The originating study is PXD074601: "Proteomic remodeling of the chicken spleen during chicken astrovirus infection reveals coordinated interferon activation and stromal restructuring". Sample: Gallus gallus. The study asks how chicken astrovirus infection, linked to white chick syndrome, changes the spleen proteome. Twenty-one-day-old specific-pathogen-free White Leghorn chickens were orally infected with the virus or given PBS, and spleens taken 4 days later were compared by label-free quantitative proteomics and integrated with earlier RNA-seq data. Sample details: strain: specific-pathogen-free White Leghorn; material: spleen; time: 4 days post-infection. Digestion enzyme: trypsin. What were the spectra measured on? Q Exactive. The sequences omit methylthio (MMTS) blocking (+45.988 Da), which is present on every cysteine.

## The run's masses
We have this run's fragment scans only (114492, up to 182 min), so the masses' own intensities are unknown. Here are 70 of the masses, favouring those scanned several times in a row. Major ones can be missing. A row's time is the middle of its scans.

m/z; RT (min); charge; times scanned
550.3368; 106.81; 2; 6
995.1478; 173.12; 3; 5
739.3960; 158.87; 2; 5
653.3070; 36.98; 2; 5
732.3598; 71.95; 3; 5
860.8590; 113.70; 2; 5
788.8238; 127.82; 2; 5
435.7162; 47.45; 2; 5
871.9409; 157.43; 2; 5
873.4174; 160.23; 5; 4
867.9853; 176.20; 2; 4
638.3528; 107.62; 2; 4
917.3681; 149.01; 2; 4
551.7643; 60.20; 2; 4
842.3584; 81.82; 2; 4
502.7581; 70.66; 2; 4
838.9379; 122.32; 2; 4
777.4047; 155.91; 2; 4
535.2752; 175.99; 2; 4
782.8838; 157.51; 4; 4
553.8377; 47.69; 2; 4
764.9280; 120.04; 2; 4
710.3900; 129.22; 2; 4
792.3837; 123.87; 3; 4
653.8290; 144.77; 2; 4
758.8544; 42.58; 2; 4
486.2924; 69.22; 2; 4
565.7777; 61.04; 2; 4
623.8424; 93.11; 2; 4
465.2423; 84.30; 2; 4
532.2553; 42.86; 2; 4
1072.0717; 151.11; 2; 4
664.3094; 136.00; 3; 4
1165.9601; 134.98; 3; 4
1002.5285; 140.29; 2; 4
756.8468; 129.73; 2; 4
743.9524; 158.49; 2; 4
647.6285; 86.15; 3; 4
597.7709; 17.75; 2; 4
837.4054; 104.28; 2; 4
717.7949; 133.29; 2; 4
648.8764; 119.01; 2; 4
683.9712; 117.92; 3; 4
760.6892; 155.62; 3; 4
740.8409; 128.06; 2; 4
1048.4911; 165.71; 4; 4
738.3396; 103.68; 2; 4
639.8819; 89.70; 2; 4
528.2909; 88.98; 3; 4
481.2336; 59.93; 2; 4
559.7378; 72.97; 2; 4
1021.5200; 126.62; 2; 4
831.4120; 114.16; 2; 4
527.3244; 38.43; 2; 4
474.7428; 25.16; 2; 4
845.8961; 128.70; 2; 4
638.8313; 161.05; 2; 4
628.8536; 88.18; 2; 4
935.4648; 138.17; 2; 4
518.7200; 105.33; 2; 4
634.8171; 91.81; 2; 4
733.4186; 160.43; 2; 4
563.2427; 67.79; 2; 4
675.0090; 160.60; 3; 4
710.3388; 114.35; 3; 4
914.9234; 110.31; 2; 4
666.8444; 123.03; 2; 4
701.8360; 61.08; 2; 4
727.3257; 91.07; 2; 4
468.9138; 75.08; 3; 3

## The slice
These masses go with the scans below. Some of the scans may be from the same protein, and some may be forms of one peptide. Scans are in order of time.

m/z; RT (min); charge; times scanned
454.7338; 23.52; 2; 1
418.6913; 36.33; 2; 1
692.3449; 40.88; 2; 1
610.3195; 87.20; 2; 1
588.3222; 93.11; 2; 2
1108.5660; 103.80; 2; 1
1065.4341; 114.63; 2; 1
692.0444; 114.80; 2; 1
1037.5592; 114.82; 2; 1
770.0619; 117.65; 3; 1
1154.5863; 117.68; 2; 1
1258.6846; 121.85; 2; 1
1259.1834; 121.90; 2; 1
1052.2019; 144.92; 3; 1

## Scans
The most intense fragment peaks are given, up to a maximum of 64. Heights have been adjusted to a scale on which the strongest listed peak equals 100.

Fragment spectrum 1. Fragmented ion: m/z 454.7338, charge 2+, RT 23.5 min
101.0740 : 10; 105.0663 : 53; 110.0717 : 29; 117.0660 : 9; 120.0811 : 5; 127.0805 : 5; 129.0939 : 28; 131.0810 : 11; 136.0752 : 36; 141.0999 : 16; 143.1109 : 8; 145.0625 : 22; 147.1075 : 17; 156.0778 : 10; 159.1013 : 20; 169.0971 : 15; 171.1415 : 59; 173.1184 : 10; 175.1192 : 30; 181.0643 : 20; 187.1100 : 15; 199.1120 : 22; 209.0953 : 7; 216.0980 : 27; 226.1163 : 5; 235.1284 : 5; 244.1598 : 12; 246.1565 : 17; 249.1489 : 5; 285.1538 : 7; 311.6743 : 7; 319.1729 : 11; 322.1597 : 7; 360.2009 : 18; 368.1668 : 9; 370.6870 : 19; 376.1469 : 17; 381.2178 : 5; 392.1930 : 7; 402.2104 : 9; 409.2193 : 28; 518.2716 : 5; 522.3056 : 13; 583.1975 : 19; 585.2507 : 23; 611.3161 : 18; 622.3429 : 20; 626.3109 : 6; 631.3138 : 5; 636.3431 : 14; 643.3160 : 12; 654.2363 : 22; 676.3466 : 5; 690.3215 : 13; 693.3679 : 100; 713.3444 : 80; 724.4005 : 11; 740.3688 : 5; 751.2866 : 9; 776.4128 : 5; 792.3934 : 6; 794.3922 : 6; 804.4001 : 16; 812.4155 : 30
Call: SQGNIYAR
Assignment confidence: 99%
Source protein: N-acyl-aliphatic-L-amino acid amidohydrolase (ACY1, A0A8V1AGV2)
What each peak is: Imm-Y 136.0752, y1 175.1192, b2 216.0980, y2 246.1565, internal GNI 285.1538, y3-NH3 392.1930, y3 409.2193, y4 522.3056, y5 636.3431, y6-NH3 676.3466, y6 693.3679, y7-NH3 804.4001

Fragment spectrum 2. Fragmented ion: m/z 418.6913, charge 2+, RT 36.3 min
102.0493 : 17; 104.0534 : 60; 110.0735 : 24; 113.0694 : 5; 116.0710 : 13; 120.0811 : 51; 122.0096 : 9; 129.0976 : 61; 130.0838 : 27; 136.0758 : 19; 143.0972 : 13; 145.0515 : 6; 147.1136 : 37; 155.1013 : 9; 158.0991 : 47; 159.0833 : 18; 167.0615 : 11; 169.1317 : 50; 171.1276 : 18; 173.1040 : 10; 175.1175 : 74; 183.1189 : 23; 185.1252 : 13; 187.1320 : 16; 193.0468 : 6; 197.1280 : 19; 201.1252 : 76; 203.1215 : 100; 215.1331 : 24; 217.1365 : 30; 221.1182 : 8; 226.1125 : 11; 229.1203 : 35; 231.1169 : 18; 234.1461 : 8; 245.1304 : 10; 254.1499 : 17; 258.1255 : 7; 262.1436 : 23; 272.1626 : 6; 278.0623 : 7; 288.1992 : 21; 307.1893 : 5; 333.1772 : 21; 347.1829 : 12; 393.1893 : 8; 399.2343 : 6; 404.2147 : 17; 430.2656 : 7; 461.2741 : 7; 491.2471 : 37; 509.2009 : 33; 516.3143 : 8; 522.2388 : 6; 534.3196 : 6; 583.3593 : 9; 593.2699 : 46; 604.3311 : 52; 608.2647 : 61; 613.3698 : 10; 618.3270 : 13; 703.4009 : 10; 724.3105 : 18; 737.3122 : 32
Call: VEVCQGR
Assignment confidence: 45%
Also possible: anything else - 55%
Source protein: N-acyl-aliphatic-L-amino acid amidohydrolase (ACY1, A0A8V1AGV2), if the peptide is right
What each peak is: y1 175.1175, a2 201.1252, b2 229.1203, y4 509.2009, y5 608.2647, y6 737.3122

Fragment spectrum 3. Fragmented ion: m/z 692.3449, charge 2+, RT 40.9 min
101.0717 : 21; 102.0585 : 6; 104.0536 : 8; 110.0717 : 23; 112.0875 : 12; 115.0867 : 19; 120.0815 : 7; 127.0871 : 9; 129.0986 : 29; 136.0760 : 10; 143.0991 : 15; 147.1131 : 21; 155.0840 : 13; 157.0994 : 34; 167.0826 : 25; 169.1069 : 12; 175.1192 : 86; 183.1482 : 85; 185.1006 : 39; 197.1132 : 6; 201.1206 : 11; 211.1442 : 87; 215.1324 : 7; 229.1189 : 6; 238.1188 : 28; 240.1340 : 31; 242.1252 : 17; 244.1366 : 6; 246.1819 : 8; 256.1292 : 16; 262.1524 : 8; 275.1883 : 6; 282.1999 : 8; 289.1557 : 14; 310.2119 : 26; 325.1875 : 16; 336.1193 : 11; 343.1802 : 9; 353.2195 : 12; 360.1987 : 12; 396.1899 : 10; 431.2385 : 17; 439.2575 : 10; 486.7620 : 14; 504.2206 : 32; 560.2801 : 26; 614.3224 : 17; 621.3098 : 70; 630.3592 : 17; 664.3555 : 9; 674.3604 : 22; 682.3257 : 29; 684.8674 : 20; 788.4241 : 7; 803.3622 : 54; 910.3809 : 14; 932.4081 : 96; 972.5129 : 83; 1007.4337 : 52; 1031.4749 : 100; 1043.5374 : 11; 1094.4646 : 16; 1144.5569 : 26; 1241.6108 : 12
Call: AAPLVENEEAAGGR
Assignment confidence: 99%
Source protein: GIPC PDZ domain containing family member 1 (GIPC1, A0A8V0XKL1)
What each peak is: Imm-R-NH3 112.0875, a2 115.0867, y1 175.1192, b3 240.1340, internal PLV 310.2119, b4 353.2195, y4 360.1987, y5 431.2385, internal PLVE 439.2575, y6 560.2801, y12++ 621.3098, y8 803.3622, y9 932.4081, y10 1031.4749, y11 1144.5569, y12 1241.6108

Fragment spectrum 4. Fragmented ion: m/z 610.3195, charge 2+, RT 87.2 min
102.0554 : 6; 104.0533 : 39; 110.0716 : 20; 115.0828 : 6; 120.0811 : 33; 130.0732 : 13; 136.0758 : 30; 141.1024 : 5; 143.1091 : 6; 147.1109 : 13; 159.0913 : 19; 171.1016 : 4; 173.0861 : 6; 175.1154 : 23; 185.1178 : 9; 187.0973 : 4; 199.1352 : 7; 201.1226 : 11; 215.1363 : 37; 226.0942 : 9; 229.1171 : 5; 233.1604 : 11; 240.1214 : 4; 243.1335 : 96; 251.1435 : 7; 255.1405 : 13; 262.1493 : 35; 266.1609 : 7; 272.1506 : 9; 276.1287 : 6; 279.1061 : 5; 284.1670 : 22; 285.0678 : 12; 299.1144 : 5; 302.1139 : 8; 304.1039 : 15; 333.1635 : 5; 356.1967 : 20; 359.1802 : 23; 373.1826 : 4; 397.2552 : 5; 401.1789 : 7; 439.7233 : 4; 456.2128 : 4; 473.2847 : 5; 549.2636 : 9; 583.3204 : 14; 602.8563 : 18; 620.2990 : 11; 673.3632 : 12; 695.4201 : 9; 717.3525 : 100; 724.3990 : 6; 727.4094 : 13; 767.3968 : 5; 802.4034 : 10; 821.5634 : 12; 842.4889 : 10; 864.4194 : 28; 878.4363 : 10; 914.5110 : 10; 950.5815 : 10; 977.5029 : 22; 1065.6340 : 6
Call: LEIFPAATDSR
Assignment confidence: 99%
Source protein: N-acyl-aliphatic-L-amino acid amidohydrolase (ACY1, A0A8V1AGV2)
What each peak is: Imm-E 102.0554, Imm-F 120.0811, a2 215.1363, b2 243.1335, y2 262.1493, y7++ 359.1802, y5 549.2636, y6 620.2990, y7 717.3525, b7-H2O 724.3990, y8 864.4194, y9 977.5029

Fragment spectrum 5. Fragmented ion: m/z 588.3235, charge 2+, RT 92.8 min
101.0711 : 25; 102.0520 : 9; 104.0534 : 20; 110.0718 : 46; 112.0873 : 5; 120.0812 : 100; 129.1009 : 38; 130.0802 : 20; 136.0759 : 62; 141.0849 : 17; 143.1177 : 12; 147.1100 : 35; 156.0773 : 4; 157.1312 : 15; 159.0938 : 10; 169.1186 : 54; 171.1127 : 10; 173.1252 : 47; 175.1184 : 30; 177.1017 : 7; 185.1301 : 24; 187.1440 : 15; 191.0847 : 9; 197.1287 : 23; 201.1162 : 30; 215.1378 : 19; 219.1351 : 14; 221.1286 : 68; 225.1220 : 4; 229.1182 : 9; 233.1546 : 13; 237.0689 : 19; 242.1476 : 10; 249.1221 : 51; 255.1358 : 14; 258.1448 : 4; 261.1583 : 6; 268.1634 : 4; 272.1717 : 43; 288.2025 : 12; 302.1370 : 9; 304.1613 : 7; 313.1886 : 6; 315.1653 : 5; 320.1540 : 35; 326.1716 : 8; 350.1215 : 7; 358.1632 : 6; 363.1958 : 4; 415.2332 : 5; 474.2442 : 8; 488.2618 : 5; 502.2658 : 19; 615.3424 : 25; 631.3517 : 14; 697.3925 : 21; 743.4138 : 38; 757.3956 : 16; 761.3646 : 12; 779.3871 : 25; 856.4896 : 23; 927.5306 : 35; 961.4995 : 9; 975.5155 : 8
Call: TFALQLTEPR
Assignment confidence: 99%
Source protein: GIPC PDZ domain containing family member 1 (GIPC1, A0A8V0XKL1)
What each peak is: Imm-Q 101.0711, Imm-R-NH3 112.0873, Imm-F 120.0812, y1 175.1184, a2 221.1286, b2 249.1221, y2 272.1717, internal ALQ 313.1886, y6-H2O++ 363.1958, b4-H2O 415.2332, y4 502.2658, y5 615.3424, y6 743.4138, y7 856.4896, y8 927.5306

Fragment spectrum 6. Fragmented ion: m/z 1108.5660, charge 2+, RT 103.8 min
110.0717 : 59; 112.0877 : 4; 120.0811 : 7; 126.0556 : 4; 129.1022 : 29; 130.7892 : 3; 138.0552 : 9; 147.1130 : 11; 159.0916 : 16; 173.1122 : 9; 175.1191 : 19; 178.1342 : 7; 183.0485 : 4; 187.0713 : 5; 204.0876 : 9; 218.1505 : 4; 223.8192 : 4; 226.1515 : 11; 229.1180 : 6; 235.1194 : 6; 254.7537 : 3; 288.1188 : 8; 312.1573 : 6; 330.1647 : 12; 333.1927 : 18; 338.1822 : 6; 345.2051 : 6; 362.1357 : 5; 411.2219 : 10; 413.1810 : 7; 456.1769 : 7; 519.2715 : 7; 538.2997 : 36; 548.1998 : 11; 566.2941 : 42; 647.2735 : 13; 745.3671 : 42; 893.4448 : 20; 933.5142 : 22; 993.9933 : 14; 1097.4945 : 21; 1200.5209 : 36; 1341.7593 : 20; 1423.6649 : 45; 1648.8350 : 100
Call: IDTVHPKPDYDAAVQFLER with an M+2 precursor
Assignment confidence: 90%
Source protein: N-acyl-aliphatic-L-amino acid amidohydrolase (ACY1, A0A8V1AGV2)
What each peak is: Imm-H 110.0717, Imm-R-NH3 112.0877, Imm-F 120.0811, y1 175.1191, internal DA 187.0713, b2 229.1180, internal HP 235.1194, b3-H2O 312.1573, b3 330.1647, internal TVH 338.1822, b4-H2O 411.2219, a5 538.2997, b5 566.2941, y15++ 893.4448, y8 933.5142, b13 1423.6649, y14 1648.8350

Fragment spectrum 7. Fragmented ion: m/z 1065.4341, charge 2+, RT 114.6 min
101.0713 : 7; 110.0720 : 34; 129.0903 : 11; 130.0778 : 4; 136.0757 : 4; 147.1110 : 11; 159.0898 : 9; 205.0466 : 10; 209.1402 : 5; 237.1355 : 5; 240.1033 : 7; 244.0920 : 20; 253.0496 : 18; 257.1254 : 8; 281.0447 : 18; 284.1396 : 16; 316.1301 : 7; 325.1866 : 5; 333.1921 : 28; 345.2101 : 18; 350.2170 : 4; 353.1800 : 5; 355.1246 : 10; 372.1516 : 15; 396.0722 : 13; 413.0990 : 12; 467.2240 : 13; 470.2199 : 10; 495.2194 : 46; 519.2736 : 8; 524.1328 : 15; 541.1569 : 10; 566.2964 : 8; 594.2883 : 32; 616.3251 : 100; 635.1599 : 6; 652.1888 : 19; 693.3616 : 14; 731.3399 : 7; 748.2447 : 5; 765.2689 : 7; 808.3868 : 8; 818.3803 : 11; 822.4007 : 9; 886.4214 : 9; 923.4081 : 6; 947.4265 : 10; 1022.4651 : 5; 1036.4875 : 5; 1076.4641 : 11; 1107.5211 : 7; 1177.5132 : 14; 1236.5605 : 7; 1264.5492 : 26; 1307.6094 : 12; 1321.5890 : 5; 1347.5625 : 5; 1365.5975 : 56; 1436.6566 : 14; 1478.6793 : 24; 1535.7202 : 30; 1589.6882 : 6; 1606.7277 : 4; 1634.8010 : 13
Call: CMDQQITSTEESDPWWK
Assignment confidence: 99%
Source protein: N-acyl-aliphatic-L-amino acid amidohydrolase (ACY1, A0A8V1AGV2)
What each peak is: Imm-Q 101.0713, y1 147.1110, Imm-W 159.0898, internal DQ 244.0920, a2 253.0496, internal QQ 257.1254, b2 281.0447, internal PW 284.1396, y2 333.1921, internal DQQ 372.1516, b3 396.0722, internal PWW 470.2199, y3 519.2736, b4 524.1328, y4 616.3251, b5-NH3 635.1599, b5 652.1888, b6-NH3 748.2447, b6 765.2689, y6 818.3803, y7 947.4265, y8 1076.4641, y9 1177.5132, y10 1264.5492, y11 1365.5975, y12 1478.6793, y13 1606.7277
Likely co-fragmented peptide: DELHVVEAEALDYEGNPTK, charge 2, m/z 1065.00; its peaks: b4 495.2194, b5 594.2883, b6 693.3616, y7 808.3868, b7 822.4007, y8 923.4081, y9 1036.4875, y12 1307.6094, y13 1436.6566, y14 1535.7202, y15 1634.8010

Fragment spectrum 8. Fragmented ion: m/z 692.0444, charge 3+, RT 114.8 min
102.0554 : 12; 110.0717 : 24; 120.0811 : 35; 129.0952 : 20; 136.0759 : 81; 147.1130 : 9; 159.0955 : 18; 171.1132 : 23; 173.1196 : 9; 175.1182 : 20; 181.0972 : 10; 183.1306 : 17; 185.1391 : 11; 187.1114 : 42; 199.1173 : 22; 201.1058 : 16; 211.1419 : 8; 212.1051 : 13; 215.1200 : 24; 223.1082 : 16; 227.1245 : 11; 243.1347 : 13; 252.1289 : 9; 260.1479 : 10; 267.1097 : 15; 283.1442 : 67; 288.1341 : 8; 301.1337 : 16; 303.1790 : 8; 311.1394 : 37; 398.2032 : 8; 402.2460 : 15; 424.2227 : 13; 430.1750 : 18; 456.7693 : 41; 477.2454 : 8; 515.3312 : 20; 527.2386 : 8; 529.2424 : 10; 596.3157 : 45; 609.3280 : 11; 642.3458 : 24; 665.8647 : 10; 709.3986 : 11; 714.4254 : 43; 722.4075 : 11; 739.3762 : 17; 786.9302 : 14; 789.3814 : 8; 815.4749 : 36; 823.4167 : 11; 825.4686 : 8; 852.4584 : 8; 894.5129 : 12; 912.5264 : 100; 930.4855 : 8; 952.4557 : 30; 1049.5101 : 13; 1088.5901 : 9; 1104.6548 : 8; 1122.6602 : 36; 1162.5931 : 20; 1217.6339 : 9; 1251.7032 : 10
Call: YFLVYHEPIPTAQLVQR
Assignment confidence: 99%
Source protein: Proteasome subunit alpha 2 (PSMA2, A0A8V0Y2L2)
What each peak is: Imm-E 102.0554, Imm-H 110.0717, Imm-F 120.0811, Imm-Y 136.0759, y1 175.1182, internal PI 211.1419, internal HE 267.1097, a2 283.1442, y2 303.1790, b2 311.1394, internal PTAQ 398.2032, y3 402.2460, b3 424.2227, internal YHE 430.1750, y8++ 456.7693, internal HEPI 477.2454, y4 515.3312, internal VYHE 529.2424, y6 714.4254, y7 815.4749, b6 823.4167, y8-H2O 894.5129, y8 912.5264, b7 952.4557, b8 1049.5101, y10-H2O 1104.6548, y10 1122.6602, b9 1162.5931, y11 1251.7032

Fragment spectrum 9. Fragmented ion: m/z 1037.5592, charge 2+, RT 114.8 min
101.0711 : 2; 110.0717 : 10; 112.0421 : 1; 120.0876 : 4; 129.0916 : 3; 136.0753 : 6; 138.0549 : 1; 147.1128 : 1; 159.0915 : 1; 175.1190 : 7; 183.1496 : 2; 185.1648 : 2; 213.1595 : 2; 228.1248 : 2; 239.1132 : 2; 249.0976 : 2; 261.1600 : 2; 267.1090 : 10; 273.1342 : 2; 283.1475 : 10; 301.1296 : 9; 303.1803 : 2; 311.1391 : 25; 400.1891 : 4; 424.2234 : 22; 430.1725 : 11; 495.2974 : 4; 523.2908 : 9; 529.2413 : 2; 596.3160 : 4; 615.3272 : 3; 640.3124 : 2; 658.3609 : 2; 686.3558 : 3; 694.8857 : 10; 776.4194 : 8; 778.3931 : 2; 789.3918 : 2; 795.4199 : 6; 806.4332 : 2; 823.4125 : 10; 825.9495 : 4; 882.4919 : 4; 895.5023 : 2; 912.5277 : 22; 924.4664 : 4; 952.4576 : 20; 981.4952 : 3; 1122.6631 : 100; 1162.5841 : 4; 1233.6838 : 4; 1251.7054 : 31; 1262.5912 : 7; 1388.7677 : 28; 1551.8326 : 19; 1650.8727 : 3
Same neutral mass as scan 8, in a different charge state and at about the same time. Shared peaks include scan 8's b6, b7, b9, y1, y2, y8, y10 and y11.
Call: YFLVYHEPIPTAQLVQR
Assignment confidence: 99%
Source protein: Proteasome subunit alpha 2 (PSMA2, A0A8V0Y2L2)
What each peak is: Imm-Q 101.0711, Imm-H 110.0717, Imm-Y 136.0753, y1 175.1190, internal LV-CO 185.1648, internal LV 213.1595, internal HE-CO 239.1132, internal HE-H2O 249.0976, internal FL 261.1600, internal HE 267.1090, internal YH-CO 273.1342, a2 283.1475, internal YH 301.1296, y2 303.1803, b2 311.1391, b3 424.2234, internal YHE 430.1725, a4 495.2974, b4 523.2908, internal VYHE 529.2413, a5 658.3609, b5 686.3558, y12++ 694.8857, y13++ 776.4194, a6 795.4199, b6 823.4125, y14++ 825.9495, y15++ 882.4919, y8-NH3 895.5023, y8 912.5277, a7 924.4664, b7 952.4576, y10 1122.6631, b9 1162.5841, y11-H2O 1233.6838, y11 1251.7054, y12 1388.7677, y13 1551.8326

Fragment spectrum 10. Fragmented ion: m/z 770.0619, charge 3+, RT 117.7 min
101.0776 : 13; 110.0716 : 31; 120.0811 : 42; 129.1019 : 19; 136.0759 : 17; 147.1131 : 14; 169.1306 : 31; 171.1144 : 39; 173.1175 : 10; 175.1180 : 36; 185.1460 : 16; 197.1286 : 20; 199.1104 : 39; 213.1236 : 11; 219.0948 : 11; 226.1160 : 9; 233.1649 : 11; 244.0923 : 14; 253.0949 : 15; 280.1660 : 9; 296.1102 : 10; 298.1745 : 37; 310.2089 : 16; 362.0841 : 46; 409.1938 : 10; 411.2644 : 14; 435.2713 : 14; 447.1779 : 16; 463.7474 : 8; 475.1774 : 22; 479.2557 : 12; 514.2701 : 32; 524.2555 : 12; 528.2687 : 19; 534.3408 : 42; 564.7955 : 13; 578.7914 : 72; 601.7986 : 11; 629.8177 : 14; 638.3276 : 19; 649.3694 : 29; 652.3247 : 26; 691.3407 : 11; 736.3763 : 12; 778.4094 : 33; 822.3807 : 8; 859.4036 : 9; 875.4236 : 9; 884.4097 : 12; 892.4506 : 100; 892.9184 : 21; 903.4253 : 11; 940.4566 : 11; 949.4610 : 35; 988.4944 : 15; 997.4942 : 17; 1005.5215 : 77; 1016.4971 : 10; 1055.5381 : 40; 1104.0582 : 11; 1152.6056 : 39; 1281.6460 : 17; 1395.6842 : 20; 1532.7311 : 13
Call: TPVLLHDHNEFLNEDVFLR
Assignment confidence: 99%
Source protein: N-acyl-aliphatic-L-amino acid amidohydrolase (ACY1, A0A8V1AGV2)
What each peak is: Imm-H 110.0716, Imm-F 120.0811, a2 171.1144, y1 175.1180, internal PV 197.1286, b2 199.1104, internal NE 244.0923, internal HD 253.0949, b3-H2O 280.1660, b3 298.1745, b4 411.2644, y3 435.2713, b9++ 514.2701, y4 534.3408, b10++ 578.7914, y5 649.3694, b11++ 652.3247, y18+++ 736.3763, y6 778.4094, y7-NH3 875.4236, y14-NH3++ 884.4097, y7 892.4506, y14++ 892.9184, y15-H2O++ 940.4566, y15++ 949.4610, y16-NH3++ 997.4942, y8 1005.5215, y17++ 1055.5381, y18++ 1104.0582, y9 1152.6056, y10 1281.6460, y11 1395.6842, y12 1532.7311

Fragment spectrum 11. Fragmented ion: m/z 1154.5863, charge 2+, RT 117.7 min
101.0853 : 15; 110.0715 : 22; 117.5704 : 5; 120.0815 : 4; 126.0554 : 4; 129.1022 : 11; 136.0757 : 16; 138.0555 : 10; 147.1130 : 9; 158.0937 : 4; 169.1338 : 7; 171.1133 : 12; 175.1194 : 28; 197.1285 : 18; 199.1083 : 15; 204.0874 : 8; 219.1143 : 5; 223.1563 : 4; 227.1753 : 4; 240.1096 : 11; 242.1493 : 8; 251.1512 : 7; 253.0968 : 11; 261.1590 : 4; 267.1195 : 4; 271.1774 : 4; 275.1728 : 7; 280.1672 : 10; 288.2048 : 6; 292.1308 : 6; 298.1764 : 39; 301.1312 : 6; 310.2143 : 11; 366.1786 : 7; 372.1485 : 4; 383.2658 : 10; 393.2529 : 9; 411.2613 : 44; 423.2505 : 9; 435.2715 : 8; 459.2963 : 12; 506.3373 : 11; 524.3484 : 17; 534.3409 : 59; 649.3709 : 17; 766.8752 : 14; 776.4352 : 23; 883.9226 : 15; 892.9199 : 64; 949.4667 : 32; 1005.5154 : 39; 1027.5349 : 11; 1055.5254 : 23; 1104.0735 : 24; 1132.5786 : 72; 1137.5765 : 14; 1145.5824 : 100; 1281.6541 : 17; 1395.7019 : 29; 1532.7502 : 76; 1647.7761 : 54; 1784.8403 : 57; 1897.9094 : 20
The same neutral mass as scan 10, at another charge and at about the same time. The peaks in common include scan 10's y5, y10, y11, y12, y14++, y15++, y17++ and y18++.
Call: TPVLLHDHNEFLNEDVFLR
Assignment confidence: 99%
Source protein: N-acyl-aliphatic-L-amino acid amidohydrolase (ACY1, A0A8V1AGV2)
What each peak is: Imm-H 110.0715, Imm-F 120.0815, y1-NH3 158.0937, internal PV-CO 169.1338, a2 171.1133, y1 175.1194, internal PV 197.1285, b2 199.1083, internal LH-CO 223.1563, internal LL 227.1753, internal LH 251.1512, internal FL 261.1590, y2-NH3 271.1774, b3-H2O 280.1672, y2 288.2048, b3 298.1764, internal PVL 310.2143, internal LHD 366.1786, a4 383.2658, b4-H2O 393.2529, b4 411.2613, y3 435.2715, b5-H2O 506.3373, b5 524.3484, y4 534.3409, y5 649.3709, y12++ 766.8752, b7 776.4352, y14-H2O++ 883.9226, y14++ 892.9199, y15++ 949.4667, b9 1027.5349, y17++ 1055.5254, y18++ 1104.0735, precursor-H2O++ 1145.5824, y10 1281.6541, y11 1395.7019, y12 1532.7502, y13 1647.7761, y14 1784.8403, y15 1897.9094

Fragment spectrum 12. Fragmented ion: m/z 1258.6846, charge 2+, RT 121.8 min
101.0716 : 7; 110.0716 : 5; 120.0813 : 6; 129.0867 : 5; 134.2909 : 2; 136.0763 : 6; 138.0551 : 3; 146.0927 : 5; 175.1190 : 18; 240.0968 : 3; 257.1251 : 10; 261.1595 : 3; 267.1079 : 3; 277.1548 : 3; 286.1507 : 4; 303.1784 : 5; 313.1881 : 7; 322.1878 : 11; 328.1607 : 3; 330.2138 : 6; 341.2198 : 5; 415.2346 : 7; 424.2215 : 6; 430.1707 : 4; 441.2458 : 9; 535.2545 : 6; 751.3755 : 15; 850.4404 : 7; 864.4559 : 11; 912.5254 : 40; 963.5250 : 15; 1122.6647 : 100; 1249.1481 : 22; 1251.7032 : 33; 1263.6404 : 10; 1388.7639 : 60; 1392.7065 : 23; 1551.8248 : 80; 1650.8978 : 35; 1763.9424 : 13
Call: LAQQYFLVYHEPIPTAQLVQR with an M+2 precursor
Assignment confidence: 99%
Source protein: Proteasome subunit alpha 2 (PSMA2, A0A8V0Y2L2)
What each peak is: Imm-Q 101.0716, Imm-H 110.0716, Imm-F 120.0813, Imm-Y 136.0763, y1 175.1190, internal QQ 257.1251, internal FL 261.1595, internal HE 267.1079, y2-NH3 286.1507, y2 303.1784, b3 313.1881, internal AQQ 328.1607, internal QLV 341.2198, b4-NH3 424.2215, internal YHE 430.1707, b4 441.2458, b6 751.3755, b14++ 850.4404, b7 864.4559, y8 912.5254, b8 963.5250, y10 1122.6647, y11 1251.7032, b10 1263.6404, y12 1388.7639, b11 1392.7065, y13 1551.8248, y14 1650.8978

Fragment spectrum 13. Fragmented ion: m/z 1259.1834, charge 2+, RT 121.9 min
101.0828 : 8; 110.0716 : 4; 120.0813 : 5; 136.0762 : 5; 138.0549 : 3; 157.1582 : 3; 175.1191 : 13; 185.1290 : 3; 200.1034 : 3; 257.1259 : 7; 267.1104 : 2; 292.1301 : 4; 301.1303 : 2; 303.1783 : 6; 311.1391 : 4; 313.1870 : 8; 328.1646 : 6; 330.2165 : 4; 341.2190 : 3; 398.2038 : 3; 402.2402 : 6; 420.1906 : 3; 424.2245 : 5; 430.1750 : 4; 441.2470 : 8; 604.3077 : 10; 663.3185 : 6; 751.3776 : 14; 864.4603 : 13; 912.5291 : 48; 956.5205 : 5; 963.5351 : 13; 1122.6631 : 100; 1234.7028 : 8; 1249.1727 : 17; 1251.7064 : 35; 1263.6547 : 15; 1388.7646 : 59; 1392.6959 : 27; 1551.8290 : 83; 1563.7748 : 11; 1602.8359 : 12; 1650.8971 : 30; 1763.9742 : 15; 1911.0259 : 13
Call: LAQQYFLVYHEPIPTAQLVQR with an M+3 precursor
Assignment confidence: 99%
Source protein: Proteasome subunit alpha 2 (PSMA2, A0A8V0Y2L2)
What each peak is: Imm-H 110.0716, Imm-F 120.0813, Imm-Y 136.0762, y1 175.1191, b2 185.1290, internal AQ 200.1034, internal QQ 257.1259, internal HE 267.1104, internal QY 292.1301, internal YH 301.1303, y2 303.1783, internal YF 311.1391, b3 313.1870, internal AQQ 328.1646, internal QLV 341.2190, internal PTAQ 398.2038, internal QQY 420.1906, b4-NH3 424.2245, internal YHE 430.1750, b4 441.2470, b5 604.3077, b6 751.3776, b7 864.4603, y8 912.5291, b8 963.5351, y10 1122.6631, precursor-NH3++ 1249.1727, y11 1251.7064, b10 1263.6547, y12 1388.7646, b11 1392.6959, y13 1551.8290, b13 1602.8359, y14 1650.8971, y15 1763.9742

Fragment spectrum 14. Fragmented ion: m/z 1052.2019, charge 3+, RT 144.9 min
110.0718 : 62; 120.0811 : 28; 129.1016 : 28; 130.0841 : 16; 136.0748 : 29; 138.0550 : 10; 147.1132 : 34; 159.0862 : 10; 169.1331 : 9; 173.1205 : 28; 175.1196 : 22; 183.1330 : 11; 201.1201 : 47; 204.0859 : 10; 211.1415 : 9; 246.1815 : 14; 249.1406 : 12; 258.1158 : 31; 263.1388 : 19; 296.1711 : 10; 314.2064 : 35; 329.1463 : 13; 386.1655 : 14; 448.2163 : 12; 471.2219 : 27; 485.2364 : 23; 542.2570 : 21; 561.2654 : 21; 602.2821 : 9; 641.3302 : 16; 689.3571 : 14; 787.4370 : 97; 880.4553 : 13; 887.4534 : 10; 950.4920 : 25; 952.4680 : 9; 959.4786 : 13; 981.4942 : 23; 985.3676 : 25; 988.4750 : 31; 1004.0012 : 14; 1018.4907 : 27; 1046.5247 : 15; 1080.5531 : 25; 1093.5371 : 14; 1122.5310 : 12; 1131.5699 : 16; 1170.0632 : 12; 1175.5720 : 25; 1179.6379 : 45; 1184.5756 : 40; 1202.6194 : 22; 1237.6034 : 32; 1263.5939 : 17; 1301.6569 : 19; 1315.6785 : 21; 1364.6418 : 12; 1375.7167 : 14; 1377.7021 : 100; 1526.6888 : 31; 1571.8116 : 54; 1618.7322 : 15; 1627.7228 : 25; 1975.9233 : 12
Call: SILLNSHTDVVPVFEEHWTYPPFEAVK
Assignment confidence: 90%
Source protein: N-acyl-aliphatic-L-amino acid amidohydrolase (ACY1, A0A8V1AGV2)
What each peak is: Imm-H 110.0718, Imm-F 120.0811, y1-H2O 129.1016, y1-NH3 130.0841, Imm-Y 136.0748, y1 147.1132, b2 201.1201, y2 246.1815, b3 314.2064, internal PPFE 471.2219, internal PPFEA 542.2570, internal PVFEE 602.2821, y7 787.4370, y8 950.4920, b17++ 959.4786, b9 981.4942, y16++ 988.4750, precursor-NH3+++ 1046.5247, b10 1080.5531, b20-H2O++ 1175.5720, b11 1179.6379, b20++ 1184.5756, y10 1237.6034, y23++ 1364.6418, y16 1975.9233

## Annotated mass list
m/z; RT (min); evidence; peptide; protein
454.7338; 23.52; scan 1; SQGNIYAR; ACY1
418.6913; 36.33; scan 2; VEVCQGR (only a guess); ACY1, if the peptide is right
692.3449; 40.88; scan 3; AAPLVENEEAAGGR; GIPC1
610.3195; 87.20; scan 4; LEIFPAATDSR; ACY1
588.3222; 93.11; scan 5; TFALQLTEPR; GIPC1
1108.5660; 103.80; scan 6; IDTVHPKPDYDAAVQFLER with an M+2 precursor; ACY1
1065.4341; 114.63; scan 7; CMDQQITSTEESDPWWK; ACY1
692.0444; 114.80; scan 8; YFLVYHEPIPTAQLVQR; PSMA2
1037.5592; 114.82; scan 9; YFLVYHEPIPTAQLVQR; PSMA2
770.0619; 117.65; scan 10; TPVLLHDHNEFLNEDVFLR; ACY1
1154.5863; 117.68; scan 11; TPVLLHDHNEFLNEDVFLR; ACY1
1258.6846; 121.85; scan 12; LAQQYFLVYHEPIPTAQLVQR with an M+2 precursor; PSMA2
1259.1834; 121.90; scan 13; LAQQYFLVYHEPIPTAQLVQR with an M+3 precursor; PSMA2
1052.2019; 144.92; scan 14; SILLNSHTDVVPVFEEHWTYPPFEAVK; ACY1

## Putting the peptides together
- Scans 1, 4, 6, 7, 10, 11 and 14: 6 peptides of N-acyl-aliphatic-L-amino acid amidohydrolase (ACY1, A0A8V1AGV2). These scans cover residues 27-45, 79-105, 107-114, 349-365, 380-390 and 408-426 of its 448 residues. Scan 2 may belong here too.
- Scans 3 and 5: 2 peptides of GIPC PDZ domain containing family member 1 (GIPC1, A0A8V0XKL1). These scans cover residues 11-24 and 213-222 of its 339 residues.
- Scans 8, 9, 12 and 13: 2 peptides of Proteasome subunit alpha 2 (PSMA2, A0A8V0Y2L2). These scans cover residues 23-43 of its 164 residues.